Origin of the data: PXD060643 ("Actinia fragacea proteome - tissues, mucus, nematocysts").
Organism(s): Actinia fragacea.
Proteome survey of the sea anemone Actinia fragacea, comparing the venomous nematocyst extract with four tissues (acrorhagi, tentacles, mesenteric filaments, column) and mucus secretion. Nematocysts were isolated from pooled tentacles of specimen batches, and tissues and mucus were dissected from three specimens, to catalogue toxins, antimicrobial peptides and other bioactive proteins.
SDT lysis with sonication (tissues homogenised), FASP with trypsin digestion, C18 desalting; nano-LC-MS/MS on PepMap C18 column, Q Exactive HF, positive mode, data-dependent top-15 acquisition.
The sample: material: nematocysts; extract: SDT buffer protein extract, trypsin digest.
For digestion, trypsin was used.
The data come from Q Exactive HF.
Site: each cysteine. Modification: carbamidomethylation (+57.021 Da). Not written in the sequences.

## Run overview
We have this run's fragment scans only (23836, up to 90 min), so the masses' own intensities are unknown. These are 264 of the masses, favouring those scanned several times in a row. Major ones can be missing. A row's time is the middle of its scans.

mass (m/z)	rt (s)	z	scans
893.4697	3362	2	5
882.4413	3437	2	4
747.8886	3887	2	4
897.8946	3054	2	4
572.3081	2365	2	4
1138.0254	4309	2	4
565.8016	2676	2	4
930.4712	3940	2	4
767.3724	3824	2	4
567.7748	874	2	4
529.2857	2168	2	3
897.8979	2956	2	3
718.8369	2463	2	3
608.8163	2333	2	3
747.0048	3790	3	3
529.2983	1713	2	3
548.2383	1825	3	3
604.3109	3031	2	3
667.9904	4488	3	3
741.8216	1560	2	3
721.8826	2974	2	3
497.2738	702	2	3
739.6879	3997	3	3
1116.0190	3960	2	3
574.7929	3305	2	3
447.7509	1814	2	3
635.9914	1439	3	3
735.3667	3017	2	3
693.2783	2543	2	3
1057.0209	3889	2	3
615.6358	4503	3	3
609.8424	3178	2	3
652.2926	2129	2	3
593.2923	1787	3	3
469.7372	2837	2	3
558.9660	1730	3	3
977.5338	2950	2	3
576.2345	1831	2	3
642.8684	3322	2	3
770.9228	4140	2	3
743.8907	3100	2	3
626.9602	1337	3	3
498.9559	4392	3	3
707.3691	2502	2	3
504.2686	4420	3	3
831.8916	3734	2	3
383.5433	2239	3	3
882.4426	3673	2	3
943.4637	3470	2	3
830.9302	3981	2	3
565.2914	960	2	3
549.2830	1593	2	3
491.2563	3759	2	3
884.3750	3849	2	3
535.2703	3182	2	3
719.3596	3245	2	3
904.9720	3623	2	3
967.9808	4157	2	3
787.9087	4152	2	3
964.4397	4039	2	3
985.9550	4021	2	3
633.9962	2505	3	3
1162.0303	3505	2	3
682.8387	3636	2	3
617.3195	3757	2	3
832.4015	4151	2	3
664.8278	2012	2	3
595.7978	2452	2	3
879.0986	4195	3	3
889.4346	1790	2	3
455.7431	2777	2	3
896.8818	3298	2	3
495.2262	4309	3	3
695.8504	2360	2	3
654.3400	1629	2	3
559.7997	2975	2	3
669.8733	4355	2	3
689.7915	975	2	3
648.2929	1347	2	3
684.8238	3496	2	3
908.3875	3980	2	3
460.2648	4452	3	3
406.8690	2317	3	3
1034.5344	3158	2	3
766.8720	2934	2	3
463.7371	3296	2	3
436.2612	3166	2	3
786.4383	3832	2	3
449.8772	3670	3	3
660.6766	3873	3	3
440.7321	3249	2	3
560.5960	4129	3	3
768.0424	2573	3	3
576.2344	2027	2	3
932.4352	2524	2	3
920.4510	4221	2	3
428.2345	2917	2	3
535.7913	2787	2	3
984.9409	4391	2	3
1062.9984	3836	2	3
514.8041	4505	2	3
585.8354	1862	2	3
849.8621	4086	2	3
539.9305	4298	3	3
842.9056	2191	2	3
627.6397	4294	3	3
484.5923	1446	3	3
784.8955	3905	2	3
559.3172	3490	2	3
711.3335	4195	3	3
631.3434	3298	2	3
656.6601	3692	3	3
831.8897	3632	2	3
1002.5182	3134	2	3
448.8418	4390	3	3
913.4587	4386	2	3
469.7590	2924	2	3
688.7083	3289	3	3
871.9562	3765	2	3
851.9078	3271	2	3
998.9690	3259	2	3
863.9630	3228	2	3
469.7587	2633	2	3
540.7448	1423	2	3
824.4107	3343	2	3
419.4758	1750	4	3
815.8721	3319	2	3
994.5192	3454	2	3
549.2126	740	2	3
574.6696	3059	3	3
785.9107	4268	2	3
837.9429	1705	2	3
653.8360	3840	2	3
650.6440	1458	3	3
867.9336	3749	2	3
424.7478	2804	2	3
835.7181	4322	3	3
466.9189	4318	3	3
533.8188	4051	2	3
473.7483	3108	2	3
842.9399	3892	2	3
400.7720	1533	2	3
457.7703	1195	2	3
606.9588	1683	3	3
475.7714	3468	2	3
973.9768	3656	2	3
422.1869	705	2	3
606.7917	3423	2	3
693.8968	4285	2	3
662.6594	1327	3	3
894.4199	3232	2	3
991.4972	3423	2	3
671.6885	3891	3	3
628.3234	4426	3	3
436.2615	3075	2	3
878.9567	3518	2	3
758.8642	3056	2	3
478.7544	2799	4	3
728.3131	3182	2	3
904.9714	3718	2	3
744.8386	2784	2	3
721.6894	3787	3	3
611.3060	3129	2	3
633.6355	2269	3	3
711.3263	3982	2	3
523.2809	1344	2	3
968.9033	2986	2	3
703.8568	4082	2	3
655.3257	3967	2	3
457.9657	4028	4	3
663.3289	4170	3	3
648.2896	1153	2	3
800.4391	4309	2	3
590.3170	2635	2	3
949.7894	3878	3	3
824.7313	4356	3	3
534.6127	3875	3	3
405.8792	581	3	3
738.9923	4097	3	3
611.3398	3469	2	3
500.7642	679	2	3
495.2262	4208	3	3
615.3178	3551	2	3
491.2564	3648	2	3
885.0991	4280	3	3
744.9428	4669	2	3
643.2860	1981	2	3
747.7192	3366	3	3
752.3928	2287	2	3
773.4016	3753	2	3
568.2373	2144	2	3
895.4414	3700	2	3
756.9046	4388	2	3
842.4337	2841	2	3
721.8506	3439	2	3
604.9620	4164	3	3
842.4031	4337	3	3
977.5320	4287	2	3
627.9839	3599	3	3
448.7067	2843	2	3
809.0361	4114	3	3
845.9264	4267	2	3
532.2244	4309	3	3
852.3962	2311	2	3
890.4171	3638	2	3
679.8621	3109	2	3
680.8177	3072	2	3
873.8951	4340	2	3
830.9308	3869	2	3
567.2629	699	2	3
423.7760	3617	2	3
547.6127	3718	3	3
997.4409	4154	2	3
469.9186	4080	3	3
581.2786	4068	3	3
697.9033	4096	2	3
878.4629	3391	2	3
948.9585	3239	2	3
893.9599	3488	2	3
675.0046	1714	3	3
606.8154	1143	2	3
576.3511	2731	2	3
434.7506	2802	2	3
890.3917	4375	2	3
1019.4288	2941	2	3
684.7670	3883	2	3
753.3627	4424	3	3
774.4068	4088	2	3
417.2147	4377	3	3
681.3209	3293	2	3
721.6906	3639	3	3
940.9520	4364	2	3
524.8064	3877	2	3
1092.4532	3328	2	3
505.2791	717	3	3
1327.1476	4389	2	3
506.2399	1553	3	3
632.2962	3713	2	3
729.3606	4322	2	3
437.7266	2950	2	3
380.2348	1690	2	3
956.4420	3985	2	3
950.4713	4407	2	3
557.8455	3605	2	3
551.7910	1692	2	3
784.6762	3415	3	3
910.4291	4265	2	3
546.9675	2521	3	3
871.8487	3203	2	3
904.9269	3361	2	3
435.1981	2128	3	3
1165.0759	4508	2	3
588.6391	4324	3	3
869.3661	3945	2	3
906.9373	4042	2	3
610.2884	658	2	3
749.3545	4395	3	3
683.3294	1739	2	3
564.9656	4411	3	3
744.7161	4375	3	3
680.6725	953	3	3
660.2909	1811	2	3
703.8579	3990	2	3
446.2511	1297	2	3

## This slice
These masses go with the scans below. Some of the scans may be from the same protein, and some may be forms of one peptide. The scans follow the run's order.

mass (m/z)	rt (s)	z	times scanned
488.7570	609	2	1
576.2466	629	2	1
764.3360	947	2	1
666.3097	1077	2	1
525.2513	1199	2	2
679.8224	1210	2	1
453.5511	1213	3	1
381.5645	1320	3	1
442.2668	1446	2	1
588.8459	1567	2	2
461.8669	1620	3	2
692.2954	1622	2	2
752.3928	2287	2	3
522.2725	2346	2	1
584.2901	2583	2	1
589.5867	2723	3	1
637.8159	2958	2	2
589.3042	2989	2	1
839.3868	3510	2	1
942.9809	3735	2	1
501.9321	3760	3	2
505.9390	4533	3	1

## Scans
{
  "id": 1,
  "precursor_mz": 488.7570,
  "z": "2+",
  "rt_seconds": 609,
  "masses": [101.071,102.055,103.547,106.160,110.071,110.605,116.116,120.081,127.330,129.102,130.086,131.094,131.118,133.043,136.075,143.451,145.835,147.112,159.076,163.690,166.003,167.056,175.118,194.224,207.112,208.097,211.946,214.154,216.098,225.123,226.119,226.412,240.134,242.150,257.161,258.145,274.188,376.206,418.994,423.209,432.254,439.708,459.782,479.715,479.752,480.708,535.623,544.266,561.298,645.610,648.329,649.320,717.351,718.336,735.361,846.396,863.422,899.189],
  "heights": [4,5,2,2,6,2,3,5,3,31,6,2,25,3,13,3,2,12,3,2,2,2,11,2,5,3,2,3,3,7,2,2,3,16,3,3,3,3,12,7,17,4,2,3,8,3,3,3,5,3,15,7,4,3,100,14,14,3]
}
Possible peptides: {"IQSSEGTVR": "99%"}
What each peak is:
m/z 175.12: y1 +R
m/z 274.19: y2 +V
m/z 432.25: y4 +GT
m/z 561.30: y5 +E
m/z 648.33: y6 +S
m/z 735.36: y7 +S
m/z 863.42: y8 +Q
m/z 242.15: b2 +IQ
m/z 257.16: y2-17
m/z 544.27: y5-17
m/z 717.35: y7-18
m/z 718.34: y7-17
m/z 846.40: y8-17
m/z 423.21: y8-18(2+)
m/z 225.12: b2-17
m/z 214.15: a2
m/z 479.75: precursor-18(2+)
m/z 159.08: int GT
m/z 216.10: int QS
m/z 240.13: int GTV-18
m/z 258.15: int GTV
m/z 101.07: imm. Q
m/z 102.06: imm. E

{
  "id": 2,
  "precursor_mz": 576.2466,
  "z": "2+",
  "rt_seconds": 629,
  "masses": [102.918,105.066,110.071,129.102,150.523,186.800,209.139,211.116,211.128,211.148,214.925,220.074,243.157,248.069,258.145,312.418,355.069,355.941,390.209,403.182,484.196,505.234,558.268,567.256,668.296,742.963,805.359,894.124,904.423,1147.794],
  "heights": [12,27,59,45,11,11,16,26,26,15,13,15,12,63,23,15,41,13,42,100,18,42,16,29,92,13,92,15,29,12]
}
Possible peptides: {"SCVHYDASGR": "99%"}
What each peak is:
m/z 390.21: y4
m/z 505.23: y5 +D
m/z 668.30: y6 +Y
m/z 805.36: y7 +H
m/z 403.18: y7(2+)
m/z 904.42: y8 +V
m/z 248.07: b2 +SC
m/z 484.20: b4 +VH
m/z 220.07: a2
m/z 110.07: imm. H

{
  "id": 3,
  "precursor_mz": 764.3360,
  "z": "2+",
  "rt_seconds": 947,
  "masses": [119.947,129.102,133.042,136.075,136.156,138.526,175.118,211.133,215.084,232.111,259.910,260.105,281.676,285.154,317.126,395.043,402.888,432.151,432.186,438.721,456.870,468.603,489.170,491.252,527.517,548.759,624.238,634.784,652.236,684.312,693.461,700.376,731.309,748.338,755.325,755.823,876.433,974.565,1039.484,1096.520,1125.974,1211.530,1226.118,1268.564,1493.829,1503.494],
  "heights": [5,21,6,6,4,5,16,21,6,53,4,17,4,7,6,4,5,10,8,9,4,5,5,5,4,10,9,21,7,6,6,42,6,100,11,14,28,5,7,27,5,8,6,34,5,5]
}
Possible peptides: {"CVGDGYKPCGSTAR": "99%"}
What each peak is:
m/z 175.12: y1 +R
m/z 491.25: y5
m/z 748.34: y7 +PC
m/z 876.43: y8 +K
m/z 438.72: y8(2+)
m/z 1039.48: y9 +Y
m/z 1096.52: y10 +G
m/z 548.76: y10(2+)
m/z 1211.53: y11 +D
m/z 1268.56: y12 +G
m/z 634.78: y12(2+)
m/z 684.31: y13(2+) +V
m/z 260.11: b2 +CV
m/z 317.13: b3 +G
m/z 432.15: b4 +D
m/z 489.17: b5 +G
m/z 652.24: b6 +Y
m/z 731.31: y7-17
m/z 133.04: a1
m/z 232.11: a2
m/z 624.24: a6
m/z 755.33: precursor-18(2+)
m/z 755.82: precursor-17(2+)
m/z 136.08: imm. Y

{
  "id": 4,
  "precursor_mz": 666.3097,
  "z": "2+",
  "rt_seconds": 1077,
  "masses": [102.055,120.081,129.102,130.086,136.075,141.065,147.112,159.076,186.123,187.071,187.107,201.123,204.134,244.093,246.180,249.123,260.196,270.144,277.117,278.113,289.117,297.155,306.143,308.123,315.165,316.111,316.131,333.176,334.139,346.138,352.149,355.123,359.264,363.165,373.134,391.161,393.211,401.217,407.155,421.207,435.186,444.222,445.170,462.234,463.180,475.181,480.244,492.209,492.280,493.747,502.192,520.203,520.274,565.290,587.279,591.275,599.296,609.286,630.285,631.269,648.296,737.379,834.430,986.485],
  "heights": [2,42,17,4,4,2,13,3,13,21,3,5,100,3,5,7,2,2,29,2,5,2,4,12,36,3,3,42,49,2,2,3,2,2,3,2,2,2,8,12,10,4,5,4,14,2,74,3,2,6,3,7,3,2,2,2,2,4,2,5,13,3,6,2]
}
Possible peptides: no peptide assigned

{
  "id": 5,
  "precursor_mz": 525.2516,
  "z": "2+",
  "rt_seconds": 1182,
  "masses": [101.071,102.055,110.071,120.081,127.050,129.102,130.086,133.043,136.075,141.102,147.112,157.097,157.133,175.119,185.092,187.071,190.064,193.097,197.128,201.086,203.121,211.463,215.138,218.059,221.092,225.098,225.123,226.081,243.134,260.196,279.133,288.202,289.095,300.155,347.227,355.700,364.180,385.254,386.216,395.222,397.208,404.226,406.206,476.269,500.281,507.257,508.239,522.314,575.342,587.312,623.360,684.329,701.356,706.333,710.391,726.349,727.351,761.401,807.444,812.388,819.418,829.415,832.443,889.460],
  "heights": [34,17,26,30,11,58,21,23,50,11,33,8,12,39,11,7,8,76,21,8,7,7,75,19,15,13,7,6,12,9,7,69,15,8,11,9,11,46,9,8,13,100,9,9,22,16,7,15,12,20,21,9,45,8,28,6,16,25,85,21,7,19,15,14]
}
Possible peptides: {"GYQNSPDLR": "90%"}
What each peak is:
m/z 175.12: y1 +R
m/z 288.20: y2 +L
m/z 500.28: y4 +PD
m/z 587.31: y5 +S
m/z 701.36: y6 +N
m/z 829.42: y7 +Q
m/z 221.09: b2 +GY
m/z 684.33: y6-17
m/z 812.39: y7-17
m/z 406.21: y7-18(2+)
m/z 193.10: a2
m/z 101.07: imm. Q
m/z 136.08: imm. Y
Another precursor seems to contribute: ELPSTHPIR, 2+, precursor 525.29. Ions: b2 243.13, y3 385.25, y4 522.31, y5 623.36, y6 710.39, y7 807.44

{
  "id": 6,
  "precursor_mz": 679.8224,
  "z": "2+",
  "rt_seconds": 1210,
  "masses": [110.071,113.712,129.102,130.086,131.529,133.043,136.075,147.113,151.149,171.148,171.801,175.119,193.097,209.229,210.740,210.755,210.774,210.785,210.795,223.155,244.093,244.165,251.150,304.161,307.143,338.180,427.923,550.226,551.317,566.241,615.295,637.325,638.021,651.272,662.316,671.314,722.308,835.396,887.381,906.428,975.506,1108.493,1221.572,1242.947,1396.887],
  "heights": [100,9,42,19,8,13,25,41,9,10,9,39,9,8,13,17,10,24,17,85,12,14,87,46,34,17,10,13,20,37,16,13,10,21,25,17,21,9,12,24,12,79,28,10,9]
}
Possible peptides: {"HLSDALATNECK": "99%"}
What each peak is:
m/z 147.11: y1 +K
m/z 307.14: y2 +C
m/z 550.23: y4 +NE
m/z 651.27: y5 +T
m/z 722.31: y6 +A
m/z 835.40: y7 +L
m/z 906.43: y8 +A
m/z 1108.49: y10 +SD
m/z 1221.57: y11 +L
m/z 251.15: b2 +HL
m/z 338.18: b3 +S
m/z 637.33: b6 +DAL
m/z 129.10: y1-18
m/z 130.09: y1-17
m/z 223.16: a2
m/z 671.31: precursor-17(2+)
m/z 244.09: int NE
m/z 110.07: imm. H
m/z 133.04: imm. C(cam)

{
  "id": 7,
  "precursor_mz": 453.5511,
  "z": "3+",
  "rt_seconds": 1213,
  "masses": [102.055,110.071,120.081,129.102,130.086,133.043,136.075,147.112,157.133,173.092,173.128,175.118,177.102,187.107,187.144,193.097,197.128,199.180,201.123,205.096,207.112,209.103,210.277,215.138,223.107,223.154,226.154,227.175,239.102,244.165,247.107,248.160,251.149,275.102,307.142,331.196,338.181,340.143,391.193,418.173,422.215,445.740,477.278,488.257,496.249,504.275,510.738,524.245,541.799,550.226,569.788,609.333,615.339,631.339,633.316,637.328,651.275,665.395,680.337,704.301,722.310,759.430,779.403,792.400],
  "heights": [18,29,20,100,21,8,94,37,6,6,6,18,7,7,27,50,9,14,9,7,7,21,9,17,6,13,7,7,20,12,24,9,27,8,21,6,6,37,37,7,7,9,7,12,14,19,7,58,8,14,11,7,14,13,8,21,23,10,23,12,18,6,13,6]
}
Same neutral mass as scan 6, at another charge and at about the same time. Shared peaks include that scan's b2, b3, b6, y1, y2, y4, y5 and y6.
Possible peptides: {"HLSDALATNECK": "99%"}
What each peak is:
m/z 147.11: y1 +K
m/z 307.14: y2 +C
m/z 550.23: y4 +NE
m/z 651.28: y5 +T
m/z 722.31: y6 +A
m/z 251.15: b2 +HL
m/z 338.18: b3 +S
m/z 524.25: b5 +DA
m/z 637.33: b6 +L
m/z 129.10: y1-18
m/z 130.09: y1-17
m/z 418.17: y3-18
m/z 704.30: y6-18
m/z 223.15: a2
m/z 496.25: a5
m/z 609.33: a6
m/z 102.06: imm. E
m/z 110.07: imm. H
m/z 133.04: imm. C(cam)

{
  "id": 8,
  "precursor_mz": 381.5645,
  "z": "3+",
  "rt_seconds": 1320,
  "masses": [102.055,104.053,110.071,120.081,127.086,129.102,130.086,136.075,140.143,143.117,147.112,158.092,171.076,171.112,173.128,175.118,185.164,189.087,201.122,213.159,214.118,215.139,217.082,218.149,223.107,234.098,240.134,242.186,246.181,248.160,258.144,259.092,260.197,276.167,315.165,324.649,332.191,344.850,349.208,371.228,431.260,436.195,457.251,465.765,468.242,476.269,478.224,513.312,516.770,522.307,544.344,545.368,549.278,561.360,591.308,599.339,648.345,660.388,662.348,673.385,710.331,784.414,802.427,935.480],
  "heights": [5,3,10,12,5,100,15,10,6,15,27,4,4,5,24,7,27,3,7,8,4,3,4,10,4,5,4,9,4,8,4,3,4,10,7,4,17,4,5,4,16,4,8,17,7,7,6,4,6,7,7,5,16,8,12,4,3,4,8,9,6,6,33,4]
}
Possible peptides: {"VLKEELVNAK": "99%"}
What each peak is:
m/z 147.11: y1 +K
m/z 218.15: y2 +A
m/z 332.19: y3 +N
m/z 431.26: y4 +V
m/z 544.34: y5 +L
m/z 673.39: y6 +E
m/z 802.43: y7 +E
m/z 465.77: y8(2+) +K
m/z 522.31: y9(2+) +L
m/z 213.16: b2 +VL
m/z 599.34: b5 +KEE
m/z 129.10: y1-18
m/z 130.09: y1-17
m/z 201.12: y2-17
m/z 315.17: y3-17
m/z 784.41: y7-18
m/z 457.25: y8-17(2+)
m/z 185.16: a2
m/z 371.23: int LKE
m/z 102.06: imm. E

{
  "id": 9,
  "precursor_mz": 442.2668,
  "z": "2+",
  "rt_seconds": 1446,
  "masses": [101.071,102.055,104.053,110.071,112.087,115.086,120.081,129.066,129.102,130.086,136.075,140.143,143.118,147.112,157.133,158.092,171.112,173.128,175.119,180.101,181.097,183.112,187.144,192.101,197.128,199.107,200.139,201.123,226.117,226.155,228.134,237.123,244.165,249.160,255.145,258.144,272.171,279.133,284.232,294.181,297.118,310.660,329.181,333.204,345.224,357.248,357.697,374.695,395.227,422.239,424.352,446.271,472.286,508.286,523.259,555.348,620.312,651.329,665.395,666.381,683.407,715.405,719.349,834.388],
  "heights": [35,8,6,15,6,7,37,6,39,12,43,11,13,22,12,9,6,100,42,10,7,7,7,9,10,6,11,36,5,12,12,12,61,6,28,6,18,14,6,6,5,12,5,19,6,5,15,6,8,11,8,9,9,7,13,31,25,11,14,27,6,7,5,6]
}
Possible peptides: {"TVQPTIPK": "99%"}
What each peak is:
m/z 147.11: y1 +K
m/z 244.17: y2 +P
m/z 357.25: y3 +I
m/z 555.35: y5 +PT
m/z 683.41: y6 +Q
m/z 201.12: b2 +TV
m/z 329.18: b3 +Q
m/z 129.10: y1-18
m/z 130.09: y1-17
m/z 226.16: y2-18
m/z 665.40: y6-18
m/z 666.38: y6-17
m/z 333.20: y6-18(2+)
m/z 183.11: b2-18
m/z 173.13: a2
m/z 101.07: imm. Q

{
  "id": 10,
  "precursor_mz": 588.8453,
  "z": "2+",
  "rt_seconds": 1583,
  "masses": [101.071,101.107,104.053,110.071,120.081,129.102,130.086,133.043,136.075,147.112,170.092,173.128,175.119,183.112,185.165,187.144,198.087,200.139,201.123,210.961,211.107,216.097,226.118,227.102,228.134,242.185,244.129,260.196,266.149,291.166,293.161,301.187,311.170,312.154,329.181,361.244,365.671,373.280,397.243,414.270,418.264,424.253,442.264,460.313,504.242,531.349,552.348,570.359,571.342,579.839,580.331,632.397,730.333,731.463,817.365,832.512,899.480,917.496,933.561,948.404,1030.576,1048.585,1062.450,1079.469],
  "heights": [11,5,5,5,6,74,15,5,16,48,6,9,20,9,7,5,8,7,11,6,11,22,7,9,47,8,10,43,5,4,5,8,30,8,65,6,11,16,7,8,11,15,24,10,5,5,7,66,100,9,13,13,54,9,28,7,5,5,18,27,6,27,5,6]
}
Possible peptides: {"KDTTVTIGTLK": "99%"}
What each peak is:
m/z 147.11: y1 +K
m/z 260.20: y2 +L
m/z 361.24: y3 +T
m/z 418.26: y4 +G
m/z 531.35: y5 +I
m/z 632.40: y6 +T
m/z 731.46: y7 +V
m/z 832.51: y8 +T
m/z 933.56: y9 +T
m/z 1048.59: y10 +D
m/z 244.13: b2 +KD
m/z 917.50: b9
m/z 1030.58: b10 +L
m/z 129.10: y1-18
m/z 130.09: y1-17
m/z 242.19: y2-18
m/z 226.12: b2-18
m/z 227.10: b2-17
m/z 899.48: b9-18
m/z 101.11: a1
m/z 579.84: precursor-18(2+)
m/z 580.33: precursor-17(2+)

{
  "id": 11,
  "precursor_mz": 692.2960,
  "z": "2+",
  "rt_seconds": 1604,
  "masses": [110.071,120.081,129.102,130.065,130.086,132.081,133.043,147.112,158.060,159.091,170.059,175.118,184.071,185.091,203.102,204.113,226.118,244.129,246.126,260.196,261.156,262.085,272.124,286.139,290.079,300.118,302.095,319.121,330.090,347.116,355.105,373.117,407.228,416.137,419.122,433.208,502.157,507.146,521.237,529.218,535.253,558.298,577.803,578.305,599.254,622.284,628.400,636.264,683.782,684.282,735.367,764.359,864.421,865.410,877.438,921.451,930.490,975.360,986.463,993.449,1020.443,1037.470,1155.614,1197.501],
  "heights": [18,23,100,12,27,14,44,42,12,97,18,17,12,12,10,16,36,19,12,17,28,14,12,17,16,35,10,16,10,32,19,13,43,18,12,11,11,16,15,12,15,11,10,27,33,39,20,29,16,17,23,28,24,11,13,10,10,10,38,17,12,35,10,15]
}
Possible peptides: {"WCCIKDEMNK": "99%"}
What each peak is:
m/z 147.11: y1 +K
m/z 261.16: y2 +N
m/z 521.24: y4 +EM
m/z 636.26: y5 +D
m/z 764.36: y6 +K
m/z 877.44: y7 +I
m/z 1037.47: y8 +C
m/z 1197.50: y9 +C
m/z 599.25: y9(2+)
m/z 347.12: b2 +WC
m/z 507.15: b3 +C
m/z 129.10: y1-18
m/z 130.09: y1-17
m/z 244.13: y2-17
m/z 1020.44: y8-17
m/z 975.36: b7-17
m/z 319.12: a2
m/z 683.78: precursor-17(2+)
m/z 133.04: imm. C(cam)
m/z 159.09: imm. W
m/z 684.28: precursor-17(2+) iso1

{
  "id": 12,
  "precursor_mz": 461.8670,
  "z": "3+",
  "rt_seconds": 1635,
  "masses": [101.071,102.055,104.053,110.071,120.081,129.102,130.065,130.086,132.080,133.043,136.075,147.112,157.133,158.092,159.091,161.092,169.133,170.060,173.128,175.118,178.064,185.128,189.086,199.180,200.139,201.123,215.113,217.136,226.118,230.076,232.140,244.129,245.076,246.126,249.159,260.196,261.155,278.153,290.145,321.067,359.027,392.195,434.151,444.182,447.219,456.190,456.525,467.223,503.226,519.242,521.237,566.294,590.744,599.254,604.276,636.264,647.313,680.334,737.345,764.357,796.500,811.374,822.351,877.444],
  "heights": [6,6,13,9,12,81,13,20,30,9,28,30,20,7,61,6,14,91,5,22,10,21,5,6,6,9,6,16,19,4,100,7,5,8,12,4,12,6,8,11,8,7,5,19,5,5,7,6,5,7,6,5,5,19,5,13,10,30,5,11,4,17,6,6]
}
Same neutral mass as scan 11, in a different charge state. Shared peaks include scan 11's y1, y2, y4, y5, y6, y7 and y9(2+).
Possible peptides: {"WCCIKDEMNK": "99%"}
What each peak is:
m/z 147.11: y1 +K
m/z 261.16: y2 +N
m/z 392.20: y3 +M
m/z 521.24: y4 +E
m/z 636.26: y5 +D
m/z 764.36: y6 +K
m/z 877.44: y7 +I
m/z 519.24: y8(2+) +C
m/z 599.25: y9(2+) +C
m/z 129.10: y1-18
m/z 130.09: y1-17
m/z 244.13: y2-17
m/z 503.23: y4-18
m/z 590.74: y9-17(2+)
m/z 456.19: precursor-17(3+)
m/z 434.15: int CCI
m/z 102.06: imm. E
m/z 104.05: imm. M
m/z 133.04: imm. C(cam)
m/z 159.09: imm. W
m/z 456.53: precursor-17(3+) iso1

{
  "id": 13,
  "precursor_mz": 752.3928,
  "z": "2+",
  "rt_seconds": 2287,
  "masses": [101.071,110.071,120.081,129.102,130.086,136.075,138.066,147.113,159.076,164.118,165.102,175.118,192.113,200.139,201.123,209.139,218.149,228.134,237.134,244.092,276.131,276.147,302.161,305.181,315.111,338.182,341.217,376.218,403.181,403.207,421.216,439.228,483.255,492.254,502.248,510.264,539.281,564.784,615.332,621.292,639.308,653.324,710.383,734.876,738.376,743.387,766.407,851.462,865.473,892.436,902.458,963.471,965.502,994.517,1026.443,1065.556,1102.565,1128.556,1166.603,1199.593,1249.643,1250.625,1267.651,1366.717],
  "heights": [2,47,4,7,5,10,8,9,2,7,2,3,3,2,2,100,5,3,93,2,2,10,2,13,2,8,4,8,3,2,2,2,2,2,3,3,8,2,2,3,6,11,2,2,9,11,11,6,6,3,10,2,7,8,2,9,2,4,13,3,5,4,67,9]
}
Possible peptides: {"HVTTAEVLNYASAK": "99%"}
What each peak is:
m/z 147.11: y1 +K
m/z 218.15: y2 +A
m/z 305.18: y3 +S
m/z 376.22: y4 +A
m/z 539.28: y5 +Y
m/z 653.32: y6 +N
m/z 766.41: y7 +L
m/z 865.47: y8 +V
m/z 994.52: y9 +E
m/z 1065.56: y10 +A
m/z 1166.60: y11 +T
m/z 1267.65: y12 +T
m/z 1366.72: y13 +V
m/z 237.13: b2 +HV
m/z 338.18: b3 +T
m/z 439.23: b4 +T
m/z 510.26: b5 +A
m/z 639.31: b6 +E
m/z 738.38: b7 +V
m/z 851.46: b8 +L
m/z 965.50: b9 +N
m/z 483.26: b9(2+)
m/z 1128.56: b10 +Y
m/z 564.78: b10(2+)
m/z 1199.59: b11 +A
m/z 129.10: y1-18
m/z 130.09: y1-17
m/z 200.14: y2-18
m/z 201.12: y2-17
m/z 1249.64: y12-18
m/z 1250.63: y12-17
m/z 421.22: b4-18
m/z 492.25: b5-18
m/z 621.29: b6-18
m/z 209.14: a2
m/z 710.38: a7
m/z 743.39: precursor-18(2+)
m/z 159.08: int AS
m/z 228.13: int LN
m/z 403.18: int TTAE
m/z 110.07: imm. H
m/z 136.08: imm. Y

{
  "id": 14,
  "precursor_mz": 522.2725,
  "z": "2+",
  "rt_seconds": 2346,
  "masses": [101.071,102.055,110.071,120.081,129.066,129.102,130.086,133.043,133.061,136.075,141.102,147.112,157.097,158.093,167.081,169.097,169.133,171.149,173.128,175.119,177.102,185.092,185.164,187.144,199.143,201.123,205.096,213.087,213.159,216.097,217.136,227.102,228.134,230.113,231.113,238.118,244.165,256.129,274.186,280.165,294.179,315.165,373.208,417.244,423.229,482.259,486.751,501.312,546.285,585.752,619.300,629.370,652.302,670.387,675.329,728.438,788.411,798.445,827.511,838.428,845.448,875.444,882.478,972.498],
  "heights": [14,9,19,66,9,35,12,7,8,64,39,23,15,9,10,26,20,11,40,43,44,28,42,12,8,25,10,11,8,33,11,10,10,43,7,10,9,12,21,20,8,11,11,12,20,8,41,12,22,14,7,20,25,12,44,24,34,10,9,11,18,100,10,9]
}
Possible peptides: {"APSLEELER": "99%"}
What each peak is:
m/z 175.12: y1 +R
m/z 417.24: y3 +LE
m/z 546.29: y4 +E
m/z 675.33: y5 +E
m/z 788.41: y6 +L
m/z 875.44: y7 +S
m/z 972.50: y8 +P
m/z 486.75: y8(2+)
m/z 169.10: b2 +AP
m/z 256.13: b3 +S
m/z 158.09: y1-17
m/z 238.12: b3-18
m/z 141.10: a2
m/z 228.13: a3
m/z 102.06: imm. E

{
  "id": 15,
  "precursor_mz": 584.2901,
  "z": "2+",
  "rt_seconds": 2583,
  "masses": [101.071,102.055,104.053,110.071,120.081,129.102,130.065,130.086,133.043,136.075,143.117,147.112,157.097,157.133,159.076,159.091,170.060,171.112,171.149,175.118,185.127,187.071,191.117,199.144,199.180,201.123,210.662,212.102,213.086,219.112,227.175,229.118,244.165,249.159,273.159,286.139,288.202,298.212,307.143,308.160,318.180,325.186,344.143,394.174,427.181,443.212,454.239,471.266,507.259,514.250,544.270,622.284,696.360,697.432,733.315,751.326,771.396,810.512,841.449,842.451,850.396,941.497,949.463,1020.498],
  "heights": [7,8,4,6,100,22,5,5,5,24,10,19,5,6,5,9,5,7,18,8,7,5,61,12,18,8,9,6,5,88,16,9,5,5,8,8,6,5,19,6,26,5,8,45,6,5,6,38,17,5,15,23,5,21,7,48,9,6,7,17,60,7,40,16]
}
Possible peptides: {"FAVVEDISCK": "99%"}
What each peak is:
m/z 147.11: y1 +K
m/z 307.14: y2 +C
m/z 394.17: y3 +S
m/z 507.26: y4 +I
m/z 622.28: y5 +D
m/z 751.33: y6 +E
m/z 850.40: y7 +V
m/z 949.46: y8 +V
m/z 1020.50: y9 +A
m/z 219.11: b2 +FA
m/z 318.18: b3 +V
m/z 129.10: y1-18
m/z 130.09: y1-17
m/z 733.32: y6-18
m/z 191.12: a2
m/z 143.12: int AV-28
m/z 171.11: int AV
m/z 171.15: int VV-28
m/z 199.14: int VV
m/z 201.12: int IS
m/z 229.12: int VE
m/z 344.14: int VED
m/z 443.21: int VVED
m/z 102.06: imm. E
m/z 120.08: imm. F
m/z 133.04: imm. C(cam)

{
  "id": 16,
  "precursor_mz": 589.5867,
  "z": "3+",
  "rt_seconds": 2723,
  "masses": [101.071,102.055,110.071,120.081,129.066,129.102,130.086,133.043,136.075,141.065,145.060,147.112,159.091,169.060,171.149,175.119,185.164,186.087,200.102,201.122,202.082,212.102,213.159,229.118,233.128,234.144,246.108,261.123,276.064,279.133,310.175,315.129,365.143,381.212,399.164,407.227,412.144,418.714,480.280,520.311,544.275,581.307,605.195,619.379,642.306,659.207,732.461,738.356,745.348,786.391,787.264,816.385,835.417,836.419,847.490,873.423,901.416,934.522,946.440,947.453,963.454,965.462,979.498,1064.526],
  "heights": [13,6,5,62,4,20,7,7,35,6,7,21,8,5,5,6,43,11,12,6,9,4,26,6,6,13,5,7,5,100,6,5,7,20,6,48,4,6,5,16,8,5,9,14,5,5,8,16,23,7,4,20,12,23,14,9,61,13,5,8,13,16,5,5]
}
Possible peptides: {"ANSGCDAQFASNYFSK": "99%"}
What each peak is:
m/z 147.11: y1 +K
m/z 234.14: y2 +S
m/z 381.21: y3 +F
m/z 544.28: y4 +Y
m/z 745.35: y6 +SN
m/z 816.39: y7 +A
m/z 963.45: y8 +F
m/z 186.09: b2 +AN
m/z 605.20: b6
m/z 129.10: y1-18
m/z 130.09: y1-17
m/z 169.06: b2-17
m/z 659.21: b7-17
m/z 787.26: b8-17
m/z 315.13: int DAQ
m/z 365.14: int SNY
m/z 101.07: imm. Q
m/z 120.08: imm. F
m/z 133.04: imm. C(cam)
m/z 136.08: imm. Y
Another precursor seems to contribute: SGTSDIVLPYK, 2+, precursor 590.32. Ions: b2 145.06, b3 246.11, y2 310.18, y3 407.23, y4 520.31, y5 619.38, y6 732.46, y7 847.49, y8 934.52

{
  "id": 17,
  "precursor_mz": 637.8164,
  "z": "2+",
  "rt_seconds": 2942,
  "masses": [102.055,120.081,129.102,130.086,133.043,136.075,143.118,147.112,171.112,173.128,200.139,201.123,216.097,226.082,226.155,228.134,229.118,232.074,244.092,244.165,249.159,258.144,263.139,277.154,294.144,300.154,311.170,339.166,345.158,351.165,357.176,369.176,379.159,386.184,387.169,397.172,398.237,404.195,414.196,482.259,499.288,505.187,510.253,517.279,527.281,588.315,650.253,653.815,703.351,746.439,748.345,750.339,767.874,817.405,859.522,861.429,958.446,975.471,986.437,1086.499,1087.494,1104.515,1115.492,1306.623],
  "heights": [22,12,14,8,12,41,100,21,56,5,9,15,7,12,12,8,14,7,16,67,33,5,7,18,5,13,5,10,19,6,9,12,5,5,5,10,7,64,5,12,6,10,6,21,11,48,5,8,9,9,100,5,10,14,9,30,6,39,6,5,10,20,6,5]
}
Possible peptides: {"GLENLCALCPK": "99%"}
What each peak is:
m/z 147.11: y1 +K
m/z 244.17: y2 +P
m/z 404.20: y3 +C
m/z 517.28: y4 +L
m/z 588.32: y5 +A
m/z 748.35: y6 +C
m/z 861.43: y7 +L
m/z 975.47: y8 +N
m/z 1104.52: y9 +E
m/z 171.11: b2 +GL
m/z 300.15: b3 +E
m/z 414.20: b4 +N
m/z 527.28: b5 +L
m/z 129.10: y1-18
m/z 130.09: y1-17
m/z 226.16: y2-18
m/z 386.18: y3-18
m/z 387.17: y3-17
m/z 958.45: y8-17
m/z 1086.50: y9-18
m/z 1087.49: y9-17
m/z 397.17: b4-17
m/z 510.25: b5-17
m/z 143.12: a2
m/z 499.29: a5
m/z 200.14: int NL-28
m/z 216.10: int EN-28
m/z 226.08: int EN-18
m/z 228.13: int NL
m/z 232.07: int CA
m/z 244.09: int EN
m/z 339.17: int LEN-18
m/z 345.16: int LCA
m/z 357.18: int LEN
m/z 505.19: int CALC
m/z 102.06: imm. E
m/z 133.04: imm. C(cam)

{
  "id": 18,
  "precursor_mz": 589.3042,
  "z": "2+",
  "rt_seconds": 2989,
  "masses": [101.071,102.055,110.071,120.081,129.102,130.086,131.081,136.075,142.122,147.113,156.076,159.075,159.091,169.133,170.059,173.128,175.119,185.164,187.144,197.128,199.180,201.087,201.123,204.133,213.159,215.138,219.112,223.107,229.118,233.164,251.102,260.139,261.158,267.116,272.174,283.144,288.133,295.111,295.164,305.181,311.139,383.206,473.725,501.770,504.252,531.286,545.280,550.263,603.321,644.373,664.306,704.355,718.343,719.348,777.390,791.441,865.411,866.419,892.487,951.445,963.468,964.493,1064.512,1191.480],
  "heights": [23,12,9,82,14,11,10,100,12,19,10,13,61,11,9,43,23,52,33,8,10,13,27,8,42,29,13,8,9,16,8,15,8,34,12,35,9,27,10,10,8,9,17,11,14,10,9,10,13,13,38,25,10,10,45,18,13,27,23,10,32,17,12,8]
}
Possible peptides: {"LTWLNNMASK": "99%"}
What each peak is:
m/z 147.11: y1 +K
m/z 305.18: y3 +AS
m/z 550.26: y5 +NM
m/z 664.31: y6 +N
m/z 777.39: y7 +L
m/z 963.47: y8 +W
m/z 1064.51: y9 +T
m/z 215.14: b2 +LT
m/z 129.10: y1-18
m/z 130.09: y1-17
m/z 473.73: y8-17(2+)
m/z 197.13: b2-18
m/z 383.21: b3-18
m/z 187.14: a2
m/z 159.09: imm. W

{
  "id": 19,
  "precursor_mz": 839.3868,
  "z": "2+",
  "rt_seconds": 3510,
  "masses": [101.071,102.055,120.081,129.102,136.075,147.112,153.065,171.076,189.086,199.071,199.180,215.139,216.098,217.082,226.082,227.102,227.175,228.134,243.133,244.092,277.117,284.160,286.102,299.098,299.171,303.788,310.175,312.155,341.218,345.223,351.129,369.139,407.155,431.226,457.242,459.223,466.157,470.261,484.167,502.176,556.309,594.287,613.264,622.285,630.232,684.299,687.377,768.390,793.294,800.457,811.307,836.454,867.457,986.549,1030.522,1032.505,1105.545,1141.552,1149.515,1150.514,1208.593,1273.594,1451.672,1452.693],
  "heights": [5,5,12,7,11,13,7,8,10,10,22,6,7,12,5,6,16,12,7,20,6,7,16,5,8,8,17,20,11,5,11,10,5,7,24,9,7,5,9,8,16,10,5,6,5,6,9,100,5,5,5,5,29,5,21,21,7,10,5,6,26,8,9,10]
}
Possible peptides: {"ESSTDQYVPDVFYK": "99%"}
What each peak is:
m/z 147.11: y1 +K
m/z 310.18: y2 +Y
m/z 457.24: y3 +F
m/z 556.31: y4 +V
m/z 768.39: y6 +PD
m/z 867.46: y7 +V
m/z 1030.52: y8 +Y
m/z 1273.59: y10 +DQ
m/z 217.08: b2 +ES
m/z 811.31: b7
m/z 129.10: y1-18
m/z 1141.55: y9-17
m/z 199.07: b2-18
m/z 286.10: b3-18
m/z 502.18: b5-18
m/z 630.23: b6-18
m/z 793.29: b7-18
m/z 102.06: a1
m/z 189.09: a2
m/z 216.10: int DQ-28
m/z 244.09: int DQ
m/z 312.16: int VPD
m/z 407.16: int DQY
m/z 459.22: int PDVF
m/z 622.29: int PDVFY
m/z 101.07: imm. Q
m/z 120.08: imm. F
m/z 136.08: imm. Y

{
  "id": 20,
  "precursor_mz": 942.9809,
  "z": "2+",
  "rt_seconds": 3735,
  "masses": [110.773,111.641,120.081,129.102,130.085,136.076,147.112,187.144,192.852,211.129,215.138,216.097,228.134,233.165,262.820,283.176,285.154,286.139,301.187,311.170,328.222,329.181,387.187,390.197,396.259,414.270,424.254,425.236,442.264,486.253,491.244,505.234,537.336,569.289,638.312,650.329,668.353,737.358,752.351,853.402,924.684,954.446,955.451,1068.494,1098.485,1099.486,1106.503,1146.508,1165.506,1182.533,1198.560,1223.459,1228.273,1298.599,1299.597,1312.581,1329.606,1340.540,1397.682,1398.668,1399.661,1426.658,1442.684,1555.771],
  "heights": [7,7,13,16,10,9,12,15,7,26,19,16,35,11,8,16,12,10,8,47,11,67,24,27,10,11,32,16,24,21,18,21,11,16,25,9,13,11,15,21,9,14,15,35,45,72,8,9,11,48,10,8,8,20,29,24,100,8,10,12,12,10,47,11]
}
Possible peptides: no peptide assigned

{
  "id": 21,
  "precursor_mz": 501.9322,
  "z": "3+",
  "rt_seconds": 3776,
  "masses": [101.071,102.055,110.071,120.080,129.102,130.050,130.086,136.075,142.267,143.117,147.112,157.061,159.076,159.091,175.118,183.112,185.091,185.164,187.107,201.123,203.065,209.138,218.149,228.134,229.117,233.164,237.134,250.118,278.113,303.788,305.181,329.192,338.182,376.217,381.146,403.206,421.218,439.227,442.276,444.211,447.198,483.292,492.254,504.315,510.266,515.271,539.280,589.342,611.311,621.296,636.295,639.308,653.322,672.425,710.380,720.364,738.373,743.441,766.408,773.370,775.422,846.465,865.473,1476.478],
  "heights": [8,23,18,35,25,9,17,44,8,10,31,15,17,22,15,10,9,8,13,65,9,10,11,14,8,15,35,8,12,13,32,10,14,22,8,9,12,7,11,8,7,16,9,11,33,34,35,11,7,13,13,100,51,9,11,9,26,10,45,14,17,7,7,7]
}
The same neutral mass as scan 13, in a different charge state, but 25 min later. The peaks in common include scan 13's y1, y2, y3, y4, y5, y6, y7 and y8.
Possible peptides: {"HVTTAEVLNYASAK": "99%"}
What each peak is:
m/z 147.11: y1 +K
m/z 218.15: y2 +A
m/z 305.18: y3 +S
m/z 376.22: y4 +A
m/z 539.28: y5 +Y
m/z 653.32: y6 +N
m/z 766.41: y7 +L
m/z 865.47: y8 +V
m/z 237.13: b2 +HV
m/z 338.18: b3 +T
m/z 439.23: b4 +T
m/z 510.27: b5 +A
m/z 639.31: b6 +E
m/z 738.37: b7 +V
m/z 129.10: y1-18
m/z 130.09: y1-17
m/z 201.12: y2-17
m/z 636.30: y6-17
m/z 421.22: b4-18
m/z 492.25: b5-18
m/z 621.30: b6-18
m/z 720.36: b7-18
m/z 209.14: a2
m/z 611.31: a6
m/z 710.38: a7
m/z 159.08: int AS
m/z 228.13: int LN
m/z 229.12: int EV
m/z 250.12: int NY-28
m/z 278.11: int NY
m/z 102.06: imm. E
m/z 110.07: imm. H
m/z 136.08: imm. Y

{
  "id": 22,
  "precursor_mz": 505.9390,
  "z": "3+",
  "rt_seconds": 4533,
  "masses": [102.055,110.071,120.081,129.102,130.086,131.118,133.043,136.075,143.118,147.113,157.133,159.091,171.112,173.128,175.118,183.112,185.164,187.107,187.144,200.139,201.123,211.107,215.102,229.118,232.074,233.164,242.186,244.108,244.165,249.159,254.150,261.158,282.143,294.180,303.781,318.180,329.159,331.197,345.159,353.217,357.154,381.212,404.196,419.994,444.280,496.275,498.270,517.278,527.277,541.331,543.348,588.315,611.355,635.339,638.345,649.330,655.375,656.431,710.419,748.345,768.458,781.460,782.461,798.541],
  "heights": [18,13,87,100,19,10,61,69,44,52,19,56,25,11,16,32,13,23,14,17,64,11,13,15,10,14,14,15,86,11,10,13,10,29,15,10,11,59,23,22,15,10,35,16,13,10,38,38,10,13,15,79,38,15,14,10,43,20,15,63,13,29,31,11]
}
Relative to scan 17, the neutral mass is about 241.18 Da heavier. Shared peaks include that scan's y1, y2, y3, y4, y5 and y6. Shifted by that mass: scan 17's b3 to 541.33 (b5 here), b4 to 655.38 (b6 here), b5 to 768.46 (b7 here).
Possible peptides: {"LKGLENLCALCPK": "99%"}
What each peak is:
m/z 147.11: y1 +K
m/z 244.17: y2 +P
m/z 404.20: y3 +C
m/z 517.28: y4 +L
m/z 588.32: y5 +A
m/z 748.35: y6 +C
m/z 242.19: b2 +LK
m/z 541.33: b5 +GLE
m/z 655.38: b6 +N
m/z 768.46: b7 +L
m/z 129.10: y1-18
m/z 130.09: y1-17
m/z 638.35: b6-17
m/z 345.16: int LCA
m/z 102.06: imm. E
m/z 133.04: imm. C(cam)

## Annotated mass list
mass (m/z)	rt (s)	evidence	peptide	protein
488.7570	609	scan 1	IQSSEGTVR	Nuclear protein localization protein 4 homolog (A0A6P8JG78)
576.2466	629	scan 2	SCVHYDASGR	THO complex subunit 4-like (A0A6P8I7P6)
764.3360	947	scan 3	CVGDGYKPCGSTAR	Uncharacterized protein LOC116288607 (A0A6P8HF99)
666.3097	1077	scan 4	unassigned	-
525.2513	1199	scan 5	GYQNSPDLR	Dedicator of cytokinesis protein 7-like (A0A6P8IJN2)
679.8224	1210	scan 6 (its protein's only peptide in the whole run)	HLSDALATNECK	NLR family CARD domain-containing protein 3-like isoform X1 (A0A6P8IT14) (rests on one peptide)
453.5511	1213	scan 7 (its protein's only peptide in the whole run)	HLSDALATNECK	NLR family CARD domain-containing protein 3-like isoform X1 (A0A6P8IT14) (rests on one peptide)
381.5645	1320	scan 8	VLKEELVNAK	Uncharacterized protein LOC116288607 (A0A6P8HF99)
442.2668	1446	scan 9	TVQPTIPK	Dedicator of cytokinesis protein 7-like (A0A6P8IJN2)
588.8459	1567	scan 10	KDTTVTIGTLK	Melanotransferrin-like (A0A6P8IS45)
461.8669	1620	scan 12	WCCIKDEMNK	Melanotransferrin-like (A0A6P8IS45)
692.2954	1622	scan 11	WCCIKDEMNK	Melanotransferrin-like (A0A6P8IS45)
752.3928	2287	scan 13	HVTTAEVLNYASAK	Melanotransferrin-like (A0A6P8IS45)
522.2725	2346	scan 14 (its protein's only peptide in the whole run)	APSLEELER	guanylate kinase (A0A6P8H575) (rests on one peptide)
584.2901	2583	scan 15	FAVVEDISCK	Nuclear protein localization protein 4 homolog (A0A6P8JG78)
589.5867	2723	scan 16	ANSGCDAQFASNYFSK	Melanotransferrin-like (A0A6P8IS45)
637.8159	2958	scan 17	GLENLCALCPK	Melanotransferrin-like (A0A6P8IS45)
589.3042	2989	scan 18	LTWLNNMASK	Dedicator of cytokinesis protein 7-like (A0A6P8IJN2)
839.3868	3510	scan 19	ESSTDQYVPDVFYK	Nuclear protein localization protein 4 homolog (A0A6P8JG78)
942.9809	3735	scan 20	unassigned	-
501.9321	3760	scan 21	HVTTAEVLNYASAK	Melanotransferrin-like (A0A6P8IS45)
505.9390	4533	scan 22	LKGLENLCALCPK	Melanotransferrin-like (A0A6P8IS45)

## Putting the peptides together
- Scans 1, 15 and 19: 3 peptides of Nuclear protein localization protein 4 homolog (LOC116308910, A0A6P8JG78, Actinia tenebrosa). These scans cover residues 8-16, 189-198 and 423-436 of its 618 residues.
- Scans 3 and 8: 2 peptides of Uncharacterized protein LOC116288607 (LOC116288607, A0A6P8HF99, Actinia tenebrosa). These scans cover residues 127-140 and 303-312 of its 431 residues.
- Scans 5, 9 and 18: 3 peptides of Dedicator of cytokinesis protein 7-like (LOC116301701, A0A6P8IJN2, Actinia tenebrosa). These scans cover residues 105-112 and 1644-1662 of its 2114 residues.
- Scans 10, 11, 12, 13, 16, 17, 21 and 22: 6 peptides of Melanotransferrin-like (LOC116303713, A0A6P8IS45, Actinia tenebrosa). These scans cover residues 26-35, 120-130, 161-176, 185-197 and 232-245 of its 395 residues.